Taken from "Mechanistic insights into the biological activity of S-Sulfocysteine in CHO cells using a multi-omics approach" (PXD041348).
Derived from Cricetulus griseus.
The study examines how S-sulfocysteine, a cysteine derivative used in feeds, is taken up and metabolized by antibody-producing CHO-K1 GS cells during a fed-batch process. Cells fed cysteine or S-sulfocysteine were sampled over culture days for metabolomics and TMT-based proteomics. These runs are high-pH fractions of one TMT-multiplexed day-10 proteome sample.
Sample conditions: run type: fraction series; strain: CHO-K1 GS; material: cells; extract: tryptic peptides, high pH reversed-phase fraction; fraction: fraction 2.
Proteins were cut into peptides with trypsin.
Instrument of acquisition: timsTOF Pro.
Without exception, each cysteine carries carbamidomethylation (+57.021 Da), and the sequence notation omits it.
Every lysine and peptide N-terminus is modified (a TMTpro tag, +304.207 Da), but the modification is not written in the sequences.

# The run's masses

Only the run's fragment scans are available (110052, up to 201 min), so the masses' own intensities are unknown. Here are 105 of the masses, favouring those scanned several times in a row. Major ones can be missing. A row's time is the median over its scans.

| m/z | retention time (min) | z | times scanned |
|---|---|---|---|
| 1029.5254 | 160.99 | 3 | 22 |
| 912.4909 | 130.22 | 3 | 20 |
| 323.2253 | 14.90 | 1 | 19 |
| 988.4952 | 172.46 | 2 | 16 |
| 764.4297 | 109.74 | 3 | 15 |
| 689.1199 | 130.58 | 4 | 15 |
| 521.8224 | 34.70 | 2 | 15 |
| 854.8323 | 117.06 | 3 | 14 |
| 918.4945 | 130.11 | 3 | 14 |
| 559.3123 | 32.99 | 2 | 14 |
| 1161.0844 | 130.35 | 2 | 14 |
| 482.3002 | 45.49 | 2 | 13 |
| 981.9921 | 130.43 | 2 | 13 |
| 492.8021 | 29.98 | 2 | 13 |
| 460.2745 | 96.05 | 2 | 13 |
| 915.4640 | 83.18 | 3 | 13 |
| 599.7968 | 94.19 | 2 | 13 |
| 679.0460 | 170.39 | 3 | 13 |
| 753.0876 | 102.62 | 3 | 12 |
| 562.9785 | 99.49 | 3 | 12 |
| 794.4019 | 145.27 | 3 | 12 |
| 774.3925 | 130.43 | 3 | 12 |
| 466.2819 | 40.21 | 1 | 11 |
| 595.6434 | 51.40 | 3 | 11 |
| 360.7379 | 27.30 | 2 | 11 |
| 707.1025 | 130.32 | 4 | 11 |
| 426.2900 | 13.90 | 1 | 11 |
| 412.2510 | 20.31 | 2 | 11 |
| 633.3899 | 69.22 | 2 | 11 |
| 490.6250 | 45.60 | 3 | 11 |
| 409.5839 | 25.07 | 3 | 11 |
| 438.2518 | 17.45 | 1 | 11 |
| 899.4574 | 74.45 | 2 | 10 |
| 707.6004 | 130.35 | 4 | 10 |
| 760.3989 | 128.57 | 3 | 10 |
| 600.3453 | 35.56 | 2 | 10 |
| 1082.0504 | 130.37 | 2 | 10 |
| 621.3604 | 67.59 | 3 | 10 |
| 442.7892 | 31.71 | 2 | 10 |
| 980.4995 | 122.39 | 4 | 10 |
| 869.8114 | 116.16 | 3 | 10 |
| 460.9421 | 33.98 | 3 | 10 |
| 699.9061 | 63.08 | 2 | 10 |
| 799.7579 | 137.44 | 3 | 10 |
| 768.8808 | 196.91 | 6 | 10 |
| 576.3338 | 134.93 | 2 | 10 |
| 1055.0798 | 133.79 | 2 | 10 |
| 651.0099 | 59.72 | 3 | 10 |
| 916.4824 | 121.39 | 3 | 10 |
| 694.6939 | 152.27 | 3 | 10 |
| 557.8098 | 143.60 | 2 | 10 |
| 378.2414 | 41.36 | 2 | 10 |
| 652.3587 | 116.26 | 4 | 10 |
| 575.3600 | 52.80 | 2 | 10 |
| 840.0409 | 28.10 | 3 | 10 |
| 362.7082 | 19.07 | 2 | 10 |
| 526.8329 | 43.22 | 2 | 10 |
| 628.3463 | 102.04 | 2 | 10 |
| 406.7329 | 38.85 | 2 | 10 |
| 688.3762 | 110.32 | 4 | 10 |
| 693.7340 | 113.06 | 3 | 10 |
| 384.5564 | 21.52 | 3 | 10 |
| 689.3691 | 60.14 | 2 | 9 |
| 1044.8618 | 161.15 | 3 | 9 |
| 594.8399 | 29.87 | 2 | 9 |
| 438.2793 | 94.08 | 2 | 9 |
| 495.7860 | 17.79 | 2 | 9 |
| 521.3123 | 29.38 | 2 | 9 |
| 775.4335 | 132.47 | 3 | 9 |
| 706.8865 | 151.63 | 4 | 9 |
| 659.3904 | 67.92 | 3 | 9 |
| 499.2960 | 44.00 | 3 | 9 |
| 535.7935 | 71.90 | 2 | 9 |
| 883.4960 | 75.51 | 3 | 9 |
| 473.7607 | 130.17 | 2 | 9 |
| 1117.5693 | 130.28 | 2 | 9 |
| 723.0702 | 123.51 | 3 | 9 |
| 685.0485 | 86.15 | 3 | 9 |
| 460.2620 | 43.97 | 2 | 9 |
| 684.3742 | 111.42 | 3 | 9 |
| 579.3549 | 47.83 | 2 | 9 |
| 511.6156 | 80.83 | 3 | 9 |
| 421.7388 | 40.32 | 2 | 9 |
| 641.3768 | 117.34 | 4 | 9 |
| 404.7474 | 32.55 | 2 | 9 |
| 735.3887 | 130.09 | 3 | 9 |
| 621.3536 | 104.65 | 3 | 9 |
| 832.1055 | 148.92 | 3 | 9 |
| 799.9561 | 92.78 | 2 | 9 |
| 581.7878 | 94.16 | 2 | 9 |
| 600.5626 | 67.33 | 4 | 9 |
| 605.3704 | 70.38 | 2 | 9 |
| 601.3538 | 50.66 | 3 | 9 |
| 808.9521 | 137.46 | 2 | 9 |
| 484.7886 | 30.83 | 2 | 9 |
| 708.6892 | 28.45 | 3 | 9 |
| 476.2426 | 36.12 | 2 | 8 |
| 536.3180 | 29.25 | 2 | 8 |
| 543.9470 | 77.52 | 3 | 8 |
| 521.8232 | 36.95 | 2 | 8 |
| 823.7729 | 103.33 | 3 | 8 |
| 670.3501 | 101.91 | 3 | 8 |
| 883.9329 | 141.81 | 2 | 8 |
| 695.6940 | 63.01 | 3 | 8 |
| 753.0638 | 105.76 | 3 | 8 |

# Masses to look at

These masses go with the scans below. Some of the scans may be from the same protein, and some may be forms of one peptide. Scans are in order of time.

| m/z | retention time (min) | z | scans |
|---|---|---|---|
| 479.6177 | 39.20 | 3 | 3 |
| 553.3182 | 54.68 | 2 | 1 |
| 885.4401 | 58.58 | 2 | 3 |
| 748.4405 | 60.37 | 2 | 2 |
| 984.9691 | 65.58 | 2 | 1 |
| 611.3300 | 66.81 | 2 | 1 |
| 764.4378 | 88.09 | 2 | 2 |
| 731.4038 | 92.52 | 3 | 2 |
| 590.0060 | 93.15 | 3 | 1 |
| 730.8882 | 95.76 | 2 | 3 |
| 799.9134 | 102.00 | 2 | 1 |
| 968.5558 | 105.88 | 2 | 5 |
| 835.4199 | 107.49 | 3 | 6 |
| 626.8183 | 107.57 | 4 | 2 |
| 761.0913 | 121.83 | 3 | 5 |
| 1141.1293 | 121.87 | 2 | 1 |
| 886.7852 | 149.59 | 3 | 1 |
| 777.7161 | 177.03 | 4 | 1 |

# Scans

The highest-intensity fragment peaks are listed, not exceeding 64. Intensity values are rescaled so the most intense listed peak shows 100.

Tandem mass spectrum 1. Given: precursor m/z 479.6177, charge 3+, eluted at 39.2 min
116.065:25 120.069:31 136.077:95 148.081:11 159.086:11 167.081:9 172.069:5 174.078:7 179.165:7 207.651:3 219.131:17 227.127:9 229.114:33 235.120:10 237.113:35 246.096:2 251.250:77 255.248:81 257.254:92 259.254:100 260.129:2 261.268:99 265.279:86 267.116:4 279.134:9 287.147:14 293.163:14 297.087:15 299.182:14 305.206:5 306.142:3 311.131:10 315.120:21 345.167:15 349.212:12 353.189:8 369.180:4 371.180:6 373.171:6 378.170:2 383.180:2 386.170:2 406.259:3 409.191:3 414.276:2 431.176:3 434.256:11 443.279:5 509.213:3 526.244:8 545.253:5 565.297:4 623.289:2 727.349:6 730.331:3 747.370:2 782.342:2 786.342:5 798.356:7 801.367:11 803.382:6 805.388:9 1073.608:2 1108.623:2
Match: no peptide assigned

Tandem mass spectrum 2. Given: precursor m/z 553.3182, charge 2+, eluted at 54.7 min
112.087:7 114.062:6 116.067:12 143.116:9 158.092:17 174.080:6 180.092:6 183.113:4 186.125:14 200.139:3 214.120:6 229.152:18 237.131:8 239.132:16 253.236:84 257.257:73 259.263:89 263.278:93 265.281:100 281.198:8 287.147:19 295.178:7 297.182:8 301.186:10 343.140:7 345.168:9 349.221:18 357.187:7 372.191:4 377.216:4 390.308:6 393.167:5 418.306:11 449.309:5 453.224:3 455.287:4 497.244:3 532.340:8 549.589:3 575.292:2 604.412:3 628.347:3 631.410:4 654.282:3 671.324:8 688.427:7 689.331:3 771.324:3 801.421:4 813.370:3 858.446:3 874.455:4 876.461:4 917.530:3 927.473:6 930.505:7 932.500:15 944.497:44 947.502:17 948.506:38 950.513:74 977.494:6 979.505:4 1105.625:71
Match: LNVGNER
Estimated confidence: 85%
Assignments: 112.087 [immonium R-NH3] | 158.092 [y(1)-NH3] | 390.308 [a(1)] | 418.306 [b(1)] | 532.340 [b(2)] | 631.410 [b(3)] | 671.324 [y(6)-NH3] | 688.427 [b(4)] | 1105.625 [parent]

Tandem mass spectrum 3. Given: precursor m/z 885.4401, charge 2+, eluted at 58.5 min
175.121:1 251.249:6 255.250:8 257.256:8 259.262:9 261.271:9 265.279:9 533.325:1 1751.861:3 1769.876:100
Match: IDSTANSSCQINR
Estimated confidence: 60%
Assignments: 175.121 [y(1)] | 533.325 [b(2)] | 1769.876 [parent]

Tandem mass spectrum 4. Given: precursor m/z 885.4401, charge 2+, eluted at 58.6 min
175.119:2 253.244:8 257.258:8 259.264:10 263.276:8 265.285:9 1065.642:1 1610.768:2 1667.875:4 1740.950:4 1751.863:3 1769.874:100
Match: IDSTANSSCQINR
Estimated confidence: 60%
Assignments: 175.119 [y(1)] | 1769.874 [parent]

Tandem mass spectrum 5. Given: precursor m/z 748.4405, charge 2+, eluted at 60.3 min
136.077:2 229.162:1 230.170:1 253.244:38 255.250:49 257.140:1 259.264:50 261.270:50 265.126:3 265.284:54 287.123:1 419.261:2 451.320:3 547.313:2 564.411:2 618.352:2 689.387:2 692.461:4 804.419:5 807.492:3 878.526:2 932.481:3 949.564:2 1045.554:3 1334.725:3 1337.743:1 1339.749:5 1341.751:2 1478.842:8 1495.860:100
Match: NQAADQIK
Estimated confidence: 90%
Assignments: 419.261 [b(1)] | 451.320 [y(1)] | 547.313 [b(2)] | 564.411 [y(2)] | 618.352 [b(3)] | 689.387 [b(4)] | 692.461 [y(3)] | 804.419 [b(5)] | 807.492 [y(4)] | 878.526 [y(5)] | 932.481 [b(6)] | 949.564 [y(6)] | 1045.554 [b(7)]

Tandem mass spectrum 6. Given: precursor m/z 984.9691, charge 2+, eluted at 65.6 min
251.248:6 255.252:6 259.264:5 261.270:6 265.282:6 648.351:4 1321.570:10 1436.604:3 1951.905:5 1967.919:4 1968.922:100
Match: LDDPSCPRPECYR
Estimated confidence: 60%
Assignments: 648.351 [b(3)] | 1321.570 [y(10)] | 1436.604 [y(11)] | 1968.922 [parent]

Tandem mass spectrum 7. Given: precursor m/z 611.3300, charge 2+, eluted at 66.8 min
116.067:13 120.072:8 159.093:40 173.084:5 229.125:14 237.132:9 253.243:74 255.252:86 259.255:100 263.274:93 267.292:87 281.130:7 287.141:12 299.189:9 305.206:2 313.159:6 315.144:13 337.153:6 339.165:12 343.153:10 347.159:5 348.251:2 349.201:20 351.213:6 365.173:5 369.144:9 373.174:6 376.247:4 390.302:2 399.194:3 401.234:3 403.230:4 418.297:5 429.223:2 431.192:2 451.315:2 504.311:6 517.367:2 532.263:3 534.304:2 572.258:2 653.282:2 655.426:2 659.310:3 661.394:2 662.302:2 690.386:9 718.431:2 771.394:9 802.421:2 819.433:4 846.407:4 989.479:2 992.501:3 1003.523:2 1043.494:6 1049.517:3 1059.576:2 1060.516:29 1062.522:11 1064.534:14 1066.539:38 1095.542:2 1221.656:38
Match: AQWEVER
Estimated confidence: 90%
Assignments: 159.093 [immonium W] | 348.251 [a(1)] | 376.247 [b(1)] | 403.230 [y(3)] | 504.311 [b(2)] | 532.263 [y(4)] | 690.386 [b(3)] | 802.421 [b(4)-NH3] | 819.433 [b(4)] | 846.407 [y(6)] | 1221.656 [parent]

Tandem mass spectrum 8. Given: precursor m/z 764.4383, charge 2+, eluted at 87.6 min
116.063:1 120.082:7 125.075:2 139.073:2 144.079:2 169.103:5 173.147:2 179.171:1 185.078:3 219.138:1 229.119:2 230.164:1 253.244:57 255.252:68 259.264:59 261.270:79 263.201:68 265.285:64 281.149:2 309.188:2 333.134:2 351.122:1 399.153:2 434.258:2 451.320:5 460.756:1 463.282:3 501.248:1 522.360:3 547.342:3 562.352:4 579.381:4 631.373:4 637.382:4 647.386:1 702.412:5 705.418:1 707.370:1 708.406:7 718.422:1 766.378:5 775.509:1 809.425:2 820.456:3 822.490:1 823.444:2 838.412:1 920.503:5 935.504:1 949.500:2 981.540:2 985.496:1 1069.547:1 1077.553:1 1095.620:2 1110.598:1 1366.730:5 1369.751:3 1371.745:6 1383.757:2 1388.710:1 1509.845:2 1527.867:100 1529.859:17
Match: EICLEQK
Estimated confidence: 90%
Assignments: 434.258 [b(1)] | 451.320 [y(1)] | 547.342 [b(2)] | 562.352 [y(2)-NH3] | 579.381 [y(2)] | 707.370 [b(3)] | 820.456 [b(4)] | 949.500 [b(5)] | 981.540 [y(5)] | 1077.553 [b(6)] | 1527.867 [parent]

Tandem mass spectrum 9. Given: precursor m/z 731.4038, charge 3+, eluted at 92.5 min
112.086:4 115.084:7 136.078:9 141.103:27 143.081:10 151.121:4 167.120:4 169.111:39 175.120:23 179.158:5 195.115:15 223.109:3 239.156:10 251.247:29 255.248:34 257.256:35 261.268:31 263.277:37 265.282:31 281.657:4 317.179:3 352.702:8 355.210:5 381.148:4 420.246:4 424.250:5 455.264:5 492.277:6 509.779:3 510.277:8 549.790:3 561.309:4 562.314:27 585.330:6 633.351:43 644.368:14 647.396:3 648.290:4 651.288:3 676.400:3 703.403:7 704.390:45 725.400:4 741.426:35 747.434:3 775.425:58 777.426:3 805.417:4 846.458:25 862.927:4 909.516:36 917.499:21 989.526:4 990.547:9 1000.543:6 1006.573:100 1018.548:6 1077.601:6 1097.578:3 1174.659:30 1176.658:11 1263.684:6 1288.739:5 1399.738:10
Match: DAAAAAAATPAPPAPPVSSVR
Estimated confidence: 99%
Assignments: 112.086 [immonium R-NH3] | 143.081 [internal AA] | 175.120 [y(1)] | 420.246 [b(1)] | 455.264 [y(9)++] | 562.314 [b(3)] | 633.351 [b(4)] | 644.368 [y(6)] | 704.390 [b(5)] | 725.400 [parent-H2O+++] | 741.426 [y(7)] | 747.434 [a(6)] | 775.425 [b(6)] | 846.458 [b(7)] | 909.516 [y(9)] | 917.499 [b(8)] | 989.526 [y(10)-NH3] | 990.547 [a(9)] | 1000.543 [b(9)-H2O] | 1006.573 [y(10)] | 1018.548 [b(9)] | 1077.601 [y(11)] | 1097.578 [b(10)-H2O] | 1174.659 [y(12)]

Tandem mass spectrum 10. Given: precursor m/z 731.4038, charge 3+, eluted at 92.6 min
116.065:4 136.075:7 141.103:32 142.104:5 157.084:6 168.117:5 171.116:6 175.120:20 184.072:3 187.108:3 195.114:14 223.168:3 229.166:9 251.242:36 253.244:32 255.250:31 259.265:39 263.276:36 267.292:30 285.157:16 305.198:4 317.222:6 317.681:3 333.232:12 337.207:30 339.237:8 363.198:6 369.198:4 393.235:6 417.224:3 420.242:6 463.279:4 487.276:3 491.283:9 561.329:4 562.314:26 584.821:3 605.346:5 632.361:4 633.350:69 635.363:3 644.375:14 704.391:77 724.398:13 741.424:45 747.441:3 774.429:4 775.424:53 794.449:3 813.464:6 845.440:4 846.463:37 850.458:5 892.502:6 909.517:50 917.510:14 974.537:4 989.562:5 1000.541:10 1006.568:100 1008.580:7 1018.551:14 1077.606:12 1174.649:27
The same precursor as scan 9 and at about the same time. Recurring here: that scan's b(9), y(1), y(6), y(7), y(9), y(10), y(11) and y(12).
Match: DAAAAAAATPAPPAPPVSSVR
Estimated confidence: 99%
Assignments: 175.120 [y(1)] | 187.108 [internal VS] | 195.114 [internal PP] | 285.157 [internal AAAA] | 420.242 [b(1)] | 463.279 [a(2)] | 491.283 [b(2)] | 562.314 [b(3)] | 633.350 [b(4)] | 644.375 [y(6)] | 704.391 [b(5)] | 724.398 [y(7)-NH3] | 741.424 [y(7)] | 775.424 [b(6)] | 794.449 [y(8)-H2O] | 846.463 [b(7)] | 892.502 [y(9)-NH3] | 909.517 [y(9)] | 917.510 [b(8)] | 1000.541 [b(9)-H2O] | 1006.568 [y(10)] | 1018.551 [b(9)] | 1077.606 [y(11)] | 1174.649 [y(12)]

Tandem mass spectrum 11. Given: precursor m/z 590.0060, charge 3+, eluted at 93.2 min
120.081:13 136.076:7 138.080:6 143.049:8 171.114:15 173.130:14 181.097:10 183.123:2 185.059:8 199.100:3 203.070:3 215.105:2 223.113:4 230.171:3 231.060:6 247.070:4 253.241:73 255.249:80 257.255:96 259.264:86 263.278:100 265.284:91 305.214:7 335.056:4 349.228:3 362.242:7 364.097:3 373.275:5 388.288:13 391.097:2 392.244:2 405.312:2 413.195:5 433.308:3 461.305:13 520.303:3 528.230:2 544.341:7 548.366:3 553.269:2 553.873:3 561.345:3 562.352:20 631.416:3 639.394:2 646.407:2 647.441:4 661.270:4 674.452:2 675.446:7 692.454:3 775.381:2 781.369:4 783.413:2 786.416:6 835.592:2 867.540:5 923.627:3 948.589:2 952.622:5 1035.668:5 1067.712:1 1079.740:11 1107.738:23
Match: GVTIKPTVDDD
Estimated confidence: 90%
Assignments: 231.060 [y(2)-H2O] | 305.214 [cleaved tag] | 362.242 [b(1)] | 364.097 [y(3)] | 433.308 [a(2)] | 461.305 [b(2)] | 544.341 [b(3)-H2O] | 562.352 [b(3)] | 647.441 [a(4)] | 661.270 [y(6)] | 675.446 [b(4)] | 1079.740 [a(5)] | 1107.738 [b(5)]

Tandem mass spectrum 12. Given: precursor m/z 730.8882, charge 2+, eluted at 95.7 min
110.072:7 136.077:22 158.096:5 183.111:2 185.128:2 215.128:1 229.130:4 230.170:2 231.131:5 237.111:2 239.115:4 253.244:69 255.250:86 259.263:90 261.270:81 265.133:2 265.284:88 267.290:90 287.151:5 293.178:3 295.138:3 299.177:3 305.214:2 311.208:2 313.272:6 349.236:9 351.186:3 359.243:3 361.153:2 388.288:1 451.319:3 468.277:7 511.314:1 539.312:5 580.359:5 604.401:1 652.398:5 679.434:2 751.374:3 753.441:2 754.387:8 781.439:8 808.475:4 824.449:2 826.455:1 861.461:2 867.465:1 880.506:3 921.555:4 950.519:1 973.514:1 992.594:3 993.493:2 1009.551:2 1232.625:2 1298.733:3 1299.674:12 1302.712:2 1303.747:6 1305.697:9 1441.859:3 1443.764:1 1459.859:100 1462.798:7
Match: YLENYDAIR
Estimated confidence: 90%
Assignments: 136.077 [immonium Y] | 305.214 [cleaved tag] | 359.243 [y(3)] | 468.277 [b(1)] | 751.374 [y(6)] | 824.449 [b(4)] | 993.493 [y(8)]

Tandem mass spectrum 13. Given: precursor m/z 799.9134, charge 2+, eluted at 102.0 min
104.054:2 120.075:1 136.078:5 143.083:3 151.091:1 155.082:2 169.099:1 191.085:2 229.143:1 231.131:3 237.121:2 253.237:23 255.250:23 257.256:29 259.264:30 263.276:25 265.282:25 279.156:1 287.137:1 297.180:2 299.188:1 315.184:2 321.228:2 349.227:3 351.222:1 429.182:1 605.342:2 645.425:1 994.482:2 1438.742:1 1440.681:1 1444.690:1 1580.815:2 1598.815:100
Match: ISMENDYLGPR
Estimated confidence: 60%
Assignments: 104.054 [immonium M] | 136.078 [immonium Y] | 605.342 [y(5)] | 994.482 [b(6)] | 1598.815 [parent]

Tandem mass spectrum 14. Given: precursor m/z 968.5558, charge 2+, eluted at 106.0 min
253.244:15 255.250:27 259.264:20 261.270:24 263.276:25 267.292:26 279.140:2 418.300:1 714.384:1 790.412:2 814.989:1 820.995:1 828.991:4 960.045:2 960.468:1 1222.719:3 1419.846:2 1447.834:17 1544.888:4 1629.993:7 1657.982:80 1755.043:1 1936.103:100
Match: no peptide assigned

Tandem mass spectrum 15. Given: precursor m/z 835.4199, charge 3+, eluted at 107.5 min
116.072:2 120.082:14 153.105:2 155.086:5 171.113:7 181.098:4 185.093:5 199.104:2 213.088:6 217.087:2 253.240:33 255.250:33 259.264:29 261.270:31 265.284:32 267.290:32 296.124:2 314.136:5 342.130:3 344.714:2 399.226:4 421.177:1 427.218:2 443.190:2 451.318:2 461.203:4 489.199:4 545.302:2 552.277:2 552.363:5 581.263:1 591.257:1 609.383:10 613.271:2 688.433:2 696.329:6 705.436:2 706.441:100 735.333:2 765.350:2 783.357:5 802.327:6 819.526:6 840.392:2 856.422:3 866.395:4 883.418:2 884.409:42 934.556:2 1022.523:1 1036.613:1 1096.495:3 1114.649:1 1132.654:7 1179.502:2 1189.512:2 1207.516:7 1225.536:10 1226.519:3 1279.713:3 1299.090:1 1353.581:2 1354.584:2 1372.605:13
Match: SCGSSTPDEFPTDIPGTK
Estimated confidence: 99%
Assignments: 120.082 [immonium F] | 185.093 [internal PD-CO] | 213.088 [internal PD] | 296.124 [internal TPD-H2O] | 314.136 [internal TPD] | 342.130 [internal PDE] | 344.714 [y(4)-H2O++] | 427.218 [internal PTDI] | 451.318 [y(1)] | 461.203 [internal FPTD] | 489.199 [internal PDEF] | 552.277 [b(2)] | 552.363 [y(2)] | 609.383 [y(3)] | 688.433 [y(4)-H2O] | 696.329 [b(4)] | 706.441 [y(4)] | 765.350 [b(5)-H2O] | 783.357 [b(5)] | 819.526 [y(5)] | 866.395 [b(6)-H2O] | 884.409 [b(6)] | 934.556 [y(6)] | 1096.495 [b(8)] | 1114.649 [y(8)-H2O] | 1132.654 [y(8)] | 1207.516 [b(9)-H2O] | 1225.536 [b(9)] | 1279.713 [y(9)] | 1354.584 [b(10)-H2O] | 1372.605 [b(10)]

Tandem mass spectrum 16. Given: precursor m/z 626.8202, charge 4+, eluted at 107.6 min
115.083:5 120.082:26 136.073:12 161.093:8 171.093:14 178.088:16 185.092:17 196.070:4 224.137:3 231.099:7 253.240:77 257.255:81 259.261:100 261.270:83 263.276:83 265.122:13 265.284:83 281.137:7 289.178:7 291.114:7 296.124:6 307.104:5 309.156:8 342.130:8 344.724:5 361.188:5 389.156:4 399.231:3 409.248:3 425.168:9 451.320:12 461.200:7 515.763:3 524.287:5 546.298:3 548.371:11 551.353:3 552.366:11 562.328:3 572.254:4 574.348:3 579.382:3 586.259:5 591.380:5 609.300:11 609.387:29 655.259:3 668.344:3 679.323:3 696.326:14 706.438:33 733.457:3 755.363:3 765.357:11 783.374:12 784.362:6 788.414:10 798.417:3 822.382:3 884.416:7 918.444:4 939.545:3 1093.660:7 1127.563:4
The same neutral mass as scan 15, at another charge and at about the same time. Recurring here: scan 15's b(4), b(5), b(6), y(1), y(2), y(3) and y(4).
Match: SCGSSTPDEFPTDIPGTK
Estimated confidence: 90%
Assignments: 120.082 [immonium F] | 344.724 [y(4)-H2O++] | 451.320 [y(1)] | 524.287 [a(2)] | 552.366 [y(2)] | 591.380 [y(3)-H2O] | 609.300 [b(3)] | 609.387 [y(3)] | 696.326 [b(4)] | 706.438 [y(4)] | 755.363 [a(5)] | 765.357 [b(5)-H2O] | 783.374 [b(5)] | 884.416 [b(6)]

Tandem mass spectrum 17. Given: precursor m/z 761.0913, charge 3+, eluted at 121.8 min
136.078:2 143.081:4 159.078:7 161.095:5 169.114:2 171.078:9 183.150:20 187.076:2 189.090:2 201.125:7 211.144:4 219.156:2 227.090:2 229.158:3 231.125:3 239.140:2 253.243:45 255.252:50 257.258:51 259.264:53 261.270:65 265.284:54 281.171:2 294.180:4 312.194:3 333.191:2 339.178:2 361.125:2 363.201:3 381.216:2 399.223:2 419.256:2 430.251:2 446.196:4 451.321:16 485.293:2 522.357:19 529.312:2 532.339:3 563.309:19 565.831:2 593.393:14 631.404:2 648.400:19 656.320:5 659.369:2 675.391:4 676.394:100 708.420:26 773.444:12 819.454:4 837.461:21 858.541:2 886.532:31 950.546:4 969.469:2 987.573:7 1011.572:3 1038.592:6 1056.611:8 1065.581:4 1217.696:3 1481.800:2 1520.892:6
Match: NSGLPITSAADLEDAAK
Estimated confidence: 99%
Assignments: 294.180 [internal PIT-H2O] | 312.194 [internal PIT] | 399.223 [internal PITS] | 419.256 [b(1)] | 451.321 [y(1)] | 522.357 [y(2)] | 563.309 [b(3)] | 593.393 [y(3)] | 648.400 [a(4)] | 659.369 [b(4)-NH3] | 676.394 [b(4)] | 708.420 [y(4)] | 773.444 [b(5)] | 819.454 [y(5)-H2O] | 837.461 [y(5)] | 858.541 [a(6)] | 886.532 [b(6)] | 950.546 [y(6)] | 987.573 [b(7)] | 1065.581 [y(7)]

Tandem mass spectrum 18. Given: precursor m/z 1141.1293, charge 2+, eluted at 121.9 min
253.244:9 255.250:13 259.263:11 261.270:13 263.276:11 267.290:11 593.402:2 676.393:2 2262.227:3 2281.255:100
Match: NSGLPITSAADLEDAAK
Estimated confidence: 60%
Assignments: 593.402 [y(3)] | 676.393 [b(4)] | 2281.255 [parent]

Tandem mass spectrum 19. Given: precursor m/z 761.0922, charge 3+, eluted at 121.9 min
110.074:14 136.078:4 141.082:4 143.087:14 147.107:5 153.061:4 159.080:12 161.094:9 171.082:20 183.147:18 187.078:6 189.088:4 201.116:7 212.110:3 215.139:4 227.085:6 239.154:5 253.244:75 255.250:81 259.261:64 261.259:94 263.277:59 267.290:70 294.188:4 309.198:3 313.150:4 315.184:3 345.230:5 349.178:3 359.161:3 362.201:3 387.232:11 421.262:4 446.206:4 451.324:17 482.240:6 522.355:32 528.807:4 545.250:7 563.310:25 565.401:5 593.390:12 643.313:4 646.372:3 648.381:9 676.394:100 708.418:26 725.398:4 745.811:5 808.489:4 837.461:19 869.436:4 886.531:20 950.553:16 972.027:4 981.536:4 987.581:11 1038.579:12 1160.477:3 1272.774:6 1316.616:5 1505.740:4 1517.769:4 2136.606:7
The same precursor as scan 17 and at about the same time. The peaks in common include scan 17's b(6), b(7), y(1), y(2), y(3), y(4), y(5) and y(6).
Match: NSGLPITSAADLEDAAK
Estimated confidence: 99%
Assignments: 451.324 [y(1)] | 522.355 [y(2)] | 563.310 [b(3)] | 593.390 [y(3)] | 676.394 [b(4)] | 708.418 [y(4)] | 837.461 [y(5)] | 886.531 [b(6)] | 950.553 [y(6)] | 987.581 [b(7)]

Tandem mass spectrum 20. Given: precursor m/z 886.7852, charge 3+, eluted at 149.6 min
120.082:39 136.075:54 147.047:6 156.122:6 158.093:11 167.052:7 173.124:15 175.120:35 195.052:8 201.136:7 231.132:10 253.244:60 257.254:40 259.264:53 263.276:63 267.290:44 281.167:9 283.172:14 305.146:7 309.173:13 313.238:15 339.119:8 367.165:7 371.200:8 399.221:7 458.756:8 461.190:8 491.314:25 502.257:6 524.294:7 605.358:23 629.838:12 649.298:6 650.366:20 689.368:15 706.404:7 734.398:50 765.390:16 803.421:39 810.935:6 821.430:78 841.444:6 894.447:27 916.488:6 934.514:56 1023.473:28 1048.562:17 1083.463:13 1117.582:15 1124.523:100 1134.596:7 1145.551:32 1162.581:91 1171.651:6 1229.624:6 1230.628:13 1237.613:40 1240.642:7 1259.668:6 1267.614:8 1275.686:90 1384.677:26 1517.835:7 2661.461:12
Match: no peptide assigned
A peptide near this m/z would explain some peaks: SVNESLNNLFITEEDYQALR, 3+, precursor 887.12. Ions: 175.120 [y(1)] | 491.314 [b(2)] | 605.358 [b(3)] | 650.366 [y(5)] | 734.398 [b(4)] | 765.390 [y(6)] | 821.430 [b(5)] | 934.514 [b(6)] | 1023.473 [y(8)] | 1048.562 [b(7)] | 1124.523 [y(9)] | 1237.613 [y(10)] | 1275.686 [b(9)] | 1384.677 [y(11)]

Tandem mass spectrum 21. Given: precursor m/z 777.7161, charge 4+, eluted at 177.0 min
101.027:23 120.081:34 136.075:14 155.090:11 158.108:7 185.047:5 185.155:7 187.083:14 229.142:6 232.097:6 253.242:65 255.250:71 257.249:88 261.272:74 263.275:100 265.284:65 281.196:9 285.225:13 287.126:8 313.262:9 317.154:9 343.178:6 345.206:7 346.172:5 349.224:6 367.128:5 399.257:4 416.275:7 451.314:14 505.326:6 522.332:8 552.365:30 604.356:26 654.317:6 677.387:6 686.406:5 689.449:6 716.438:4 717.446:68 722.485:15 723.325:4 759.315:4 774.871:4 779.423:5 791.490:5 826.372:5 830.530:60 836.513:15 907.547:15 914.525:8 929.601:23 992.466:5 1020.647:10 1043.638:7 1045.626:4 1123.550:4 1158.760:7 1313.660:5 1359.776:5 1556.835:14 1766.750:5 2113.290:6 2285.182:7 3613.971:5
Match: VEAILVNIFGGIVNCAIIANGITK
Estimated confidence: 90%
Assignments: 120.081 [immonium F] | 451.314 [y(1)] | 505.326 [a(2)] | 552.365 [y(2)] | 604.356 [b(3)] | 689.449 [a(4)] | 717.446 [b(4)] | 722.485 [y(4)] | 830.530 [b(5)] | 836.513 [y(5)] | 907.547 [y(6)] | 929.601 [b(6)] | 1020.647 [y(7)] | 1043.638 [b(7)]

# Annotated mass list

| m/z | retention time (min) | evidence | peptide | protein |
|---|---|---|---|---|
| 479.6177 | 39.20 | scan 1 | unknown | - |
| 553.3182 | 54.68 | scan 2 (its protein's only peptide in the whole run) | LNVGNER | Gan (rests on one peptide) |
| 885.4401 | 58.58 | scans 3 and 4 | IDSTANSSCQINR (uncertain) | Strn, if the peptide is right |
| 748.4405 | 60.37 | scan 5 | NQAADQIK | SUCLG2 |
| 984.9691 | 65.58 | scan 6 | LDDPSCPRPECYR (uncertain) | Eif2s3, if the peptide is right |
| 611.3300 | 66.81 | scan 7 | AQWEVER | Strn |
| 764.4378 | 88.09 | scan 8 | EICLEQK | Jmy |
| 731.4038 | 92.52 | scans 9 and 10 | DAAAAAAATPAPPAPPVSSVR | Jmy |
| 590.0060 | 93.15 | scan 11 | GVTIKPTVDDD | Eif2s3 |
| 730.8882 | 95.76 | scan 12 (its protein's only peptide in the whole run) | YLENYDAIR | Ubiquitin carboxyl-terminal hydrolase (A0A061IIK0) (rests on one peptide) |
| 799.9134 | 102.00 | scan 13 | ISMENDYLGPR (uncertain) | Jmy, if the peptide is right |
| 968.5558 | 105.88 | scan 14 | unknown | - |
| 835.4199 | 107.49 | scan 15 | SCGSSTPDEFPTDIPGTK | Eif2s3 |
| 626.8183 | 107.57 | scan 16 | SCGSSTPDEFPTDIPGTK | Eif2s3 |
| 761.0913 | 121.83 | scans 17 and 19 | NSGLPITSAADLEDAAK | SUCLG2 |
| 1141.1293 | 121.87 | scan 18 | NSGLPITSAADLEDAAK (uncertain) | SUCLG2, if the peptide is right |
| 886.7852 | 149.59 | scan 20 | unknown | - |
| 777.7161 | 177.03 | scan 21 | VEAILVNIFGGIVNCAIIANGITK | SUCLG2 |

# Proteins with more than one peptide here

- Scans 5, 17, 19 and 21: 3 peptides of Succinate--CoA ligase [GDP-forming] subunit beta, mitochondrial (SUCLG2, A0A061I209). These scans cover residues 266-273, 402-425 and 454-470 of its 479 residues. Scan 18 may belong here too.
- Scans 8, 9 and 10: 2 peptides of LOW QUALITY PROTEIN: junction-mediating and -regulatory protein isoform X2 (Jmy, A0A9J7JGZ9). These scans cover residues 150-170 and 485-491 of its 979 residues. Scan 13 may belong here too.
- Scans 11, 15 and 16: 2 peptides of protein-synthesizing GTPase (Eif2s3, G3HQ45). These scans cover residues 104-121 and 462-472 of its 472 residues. Scan 6 may belong here too.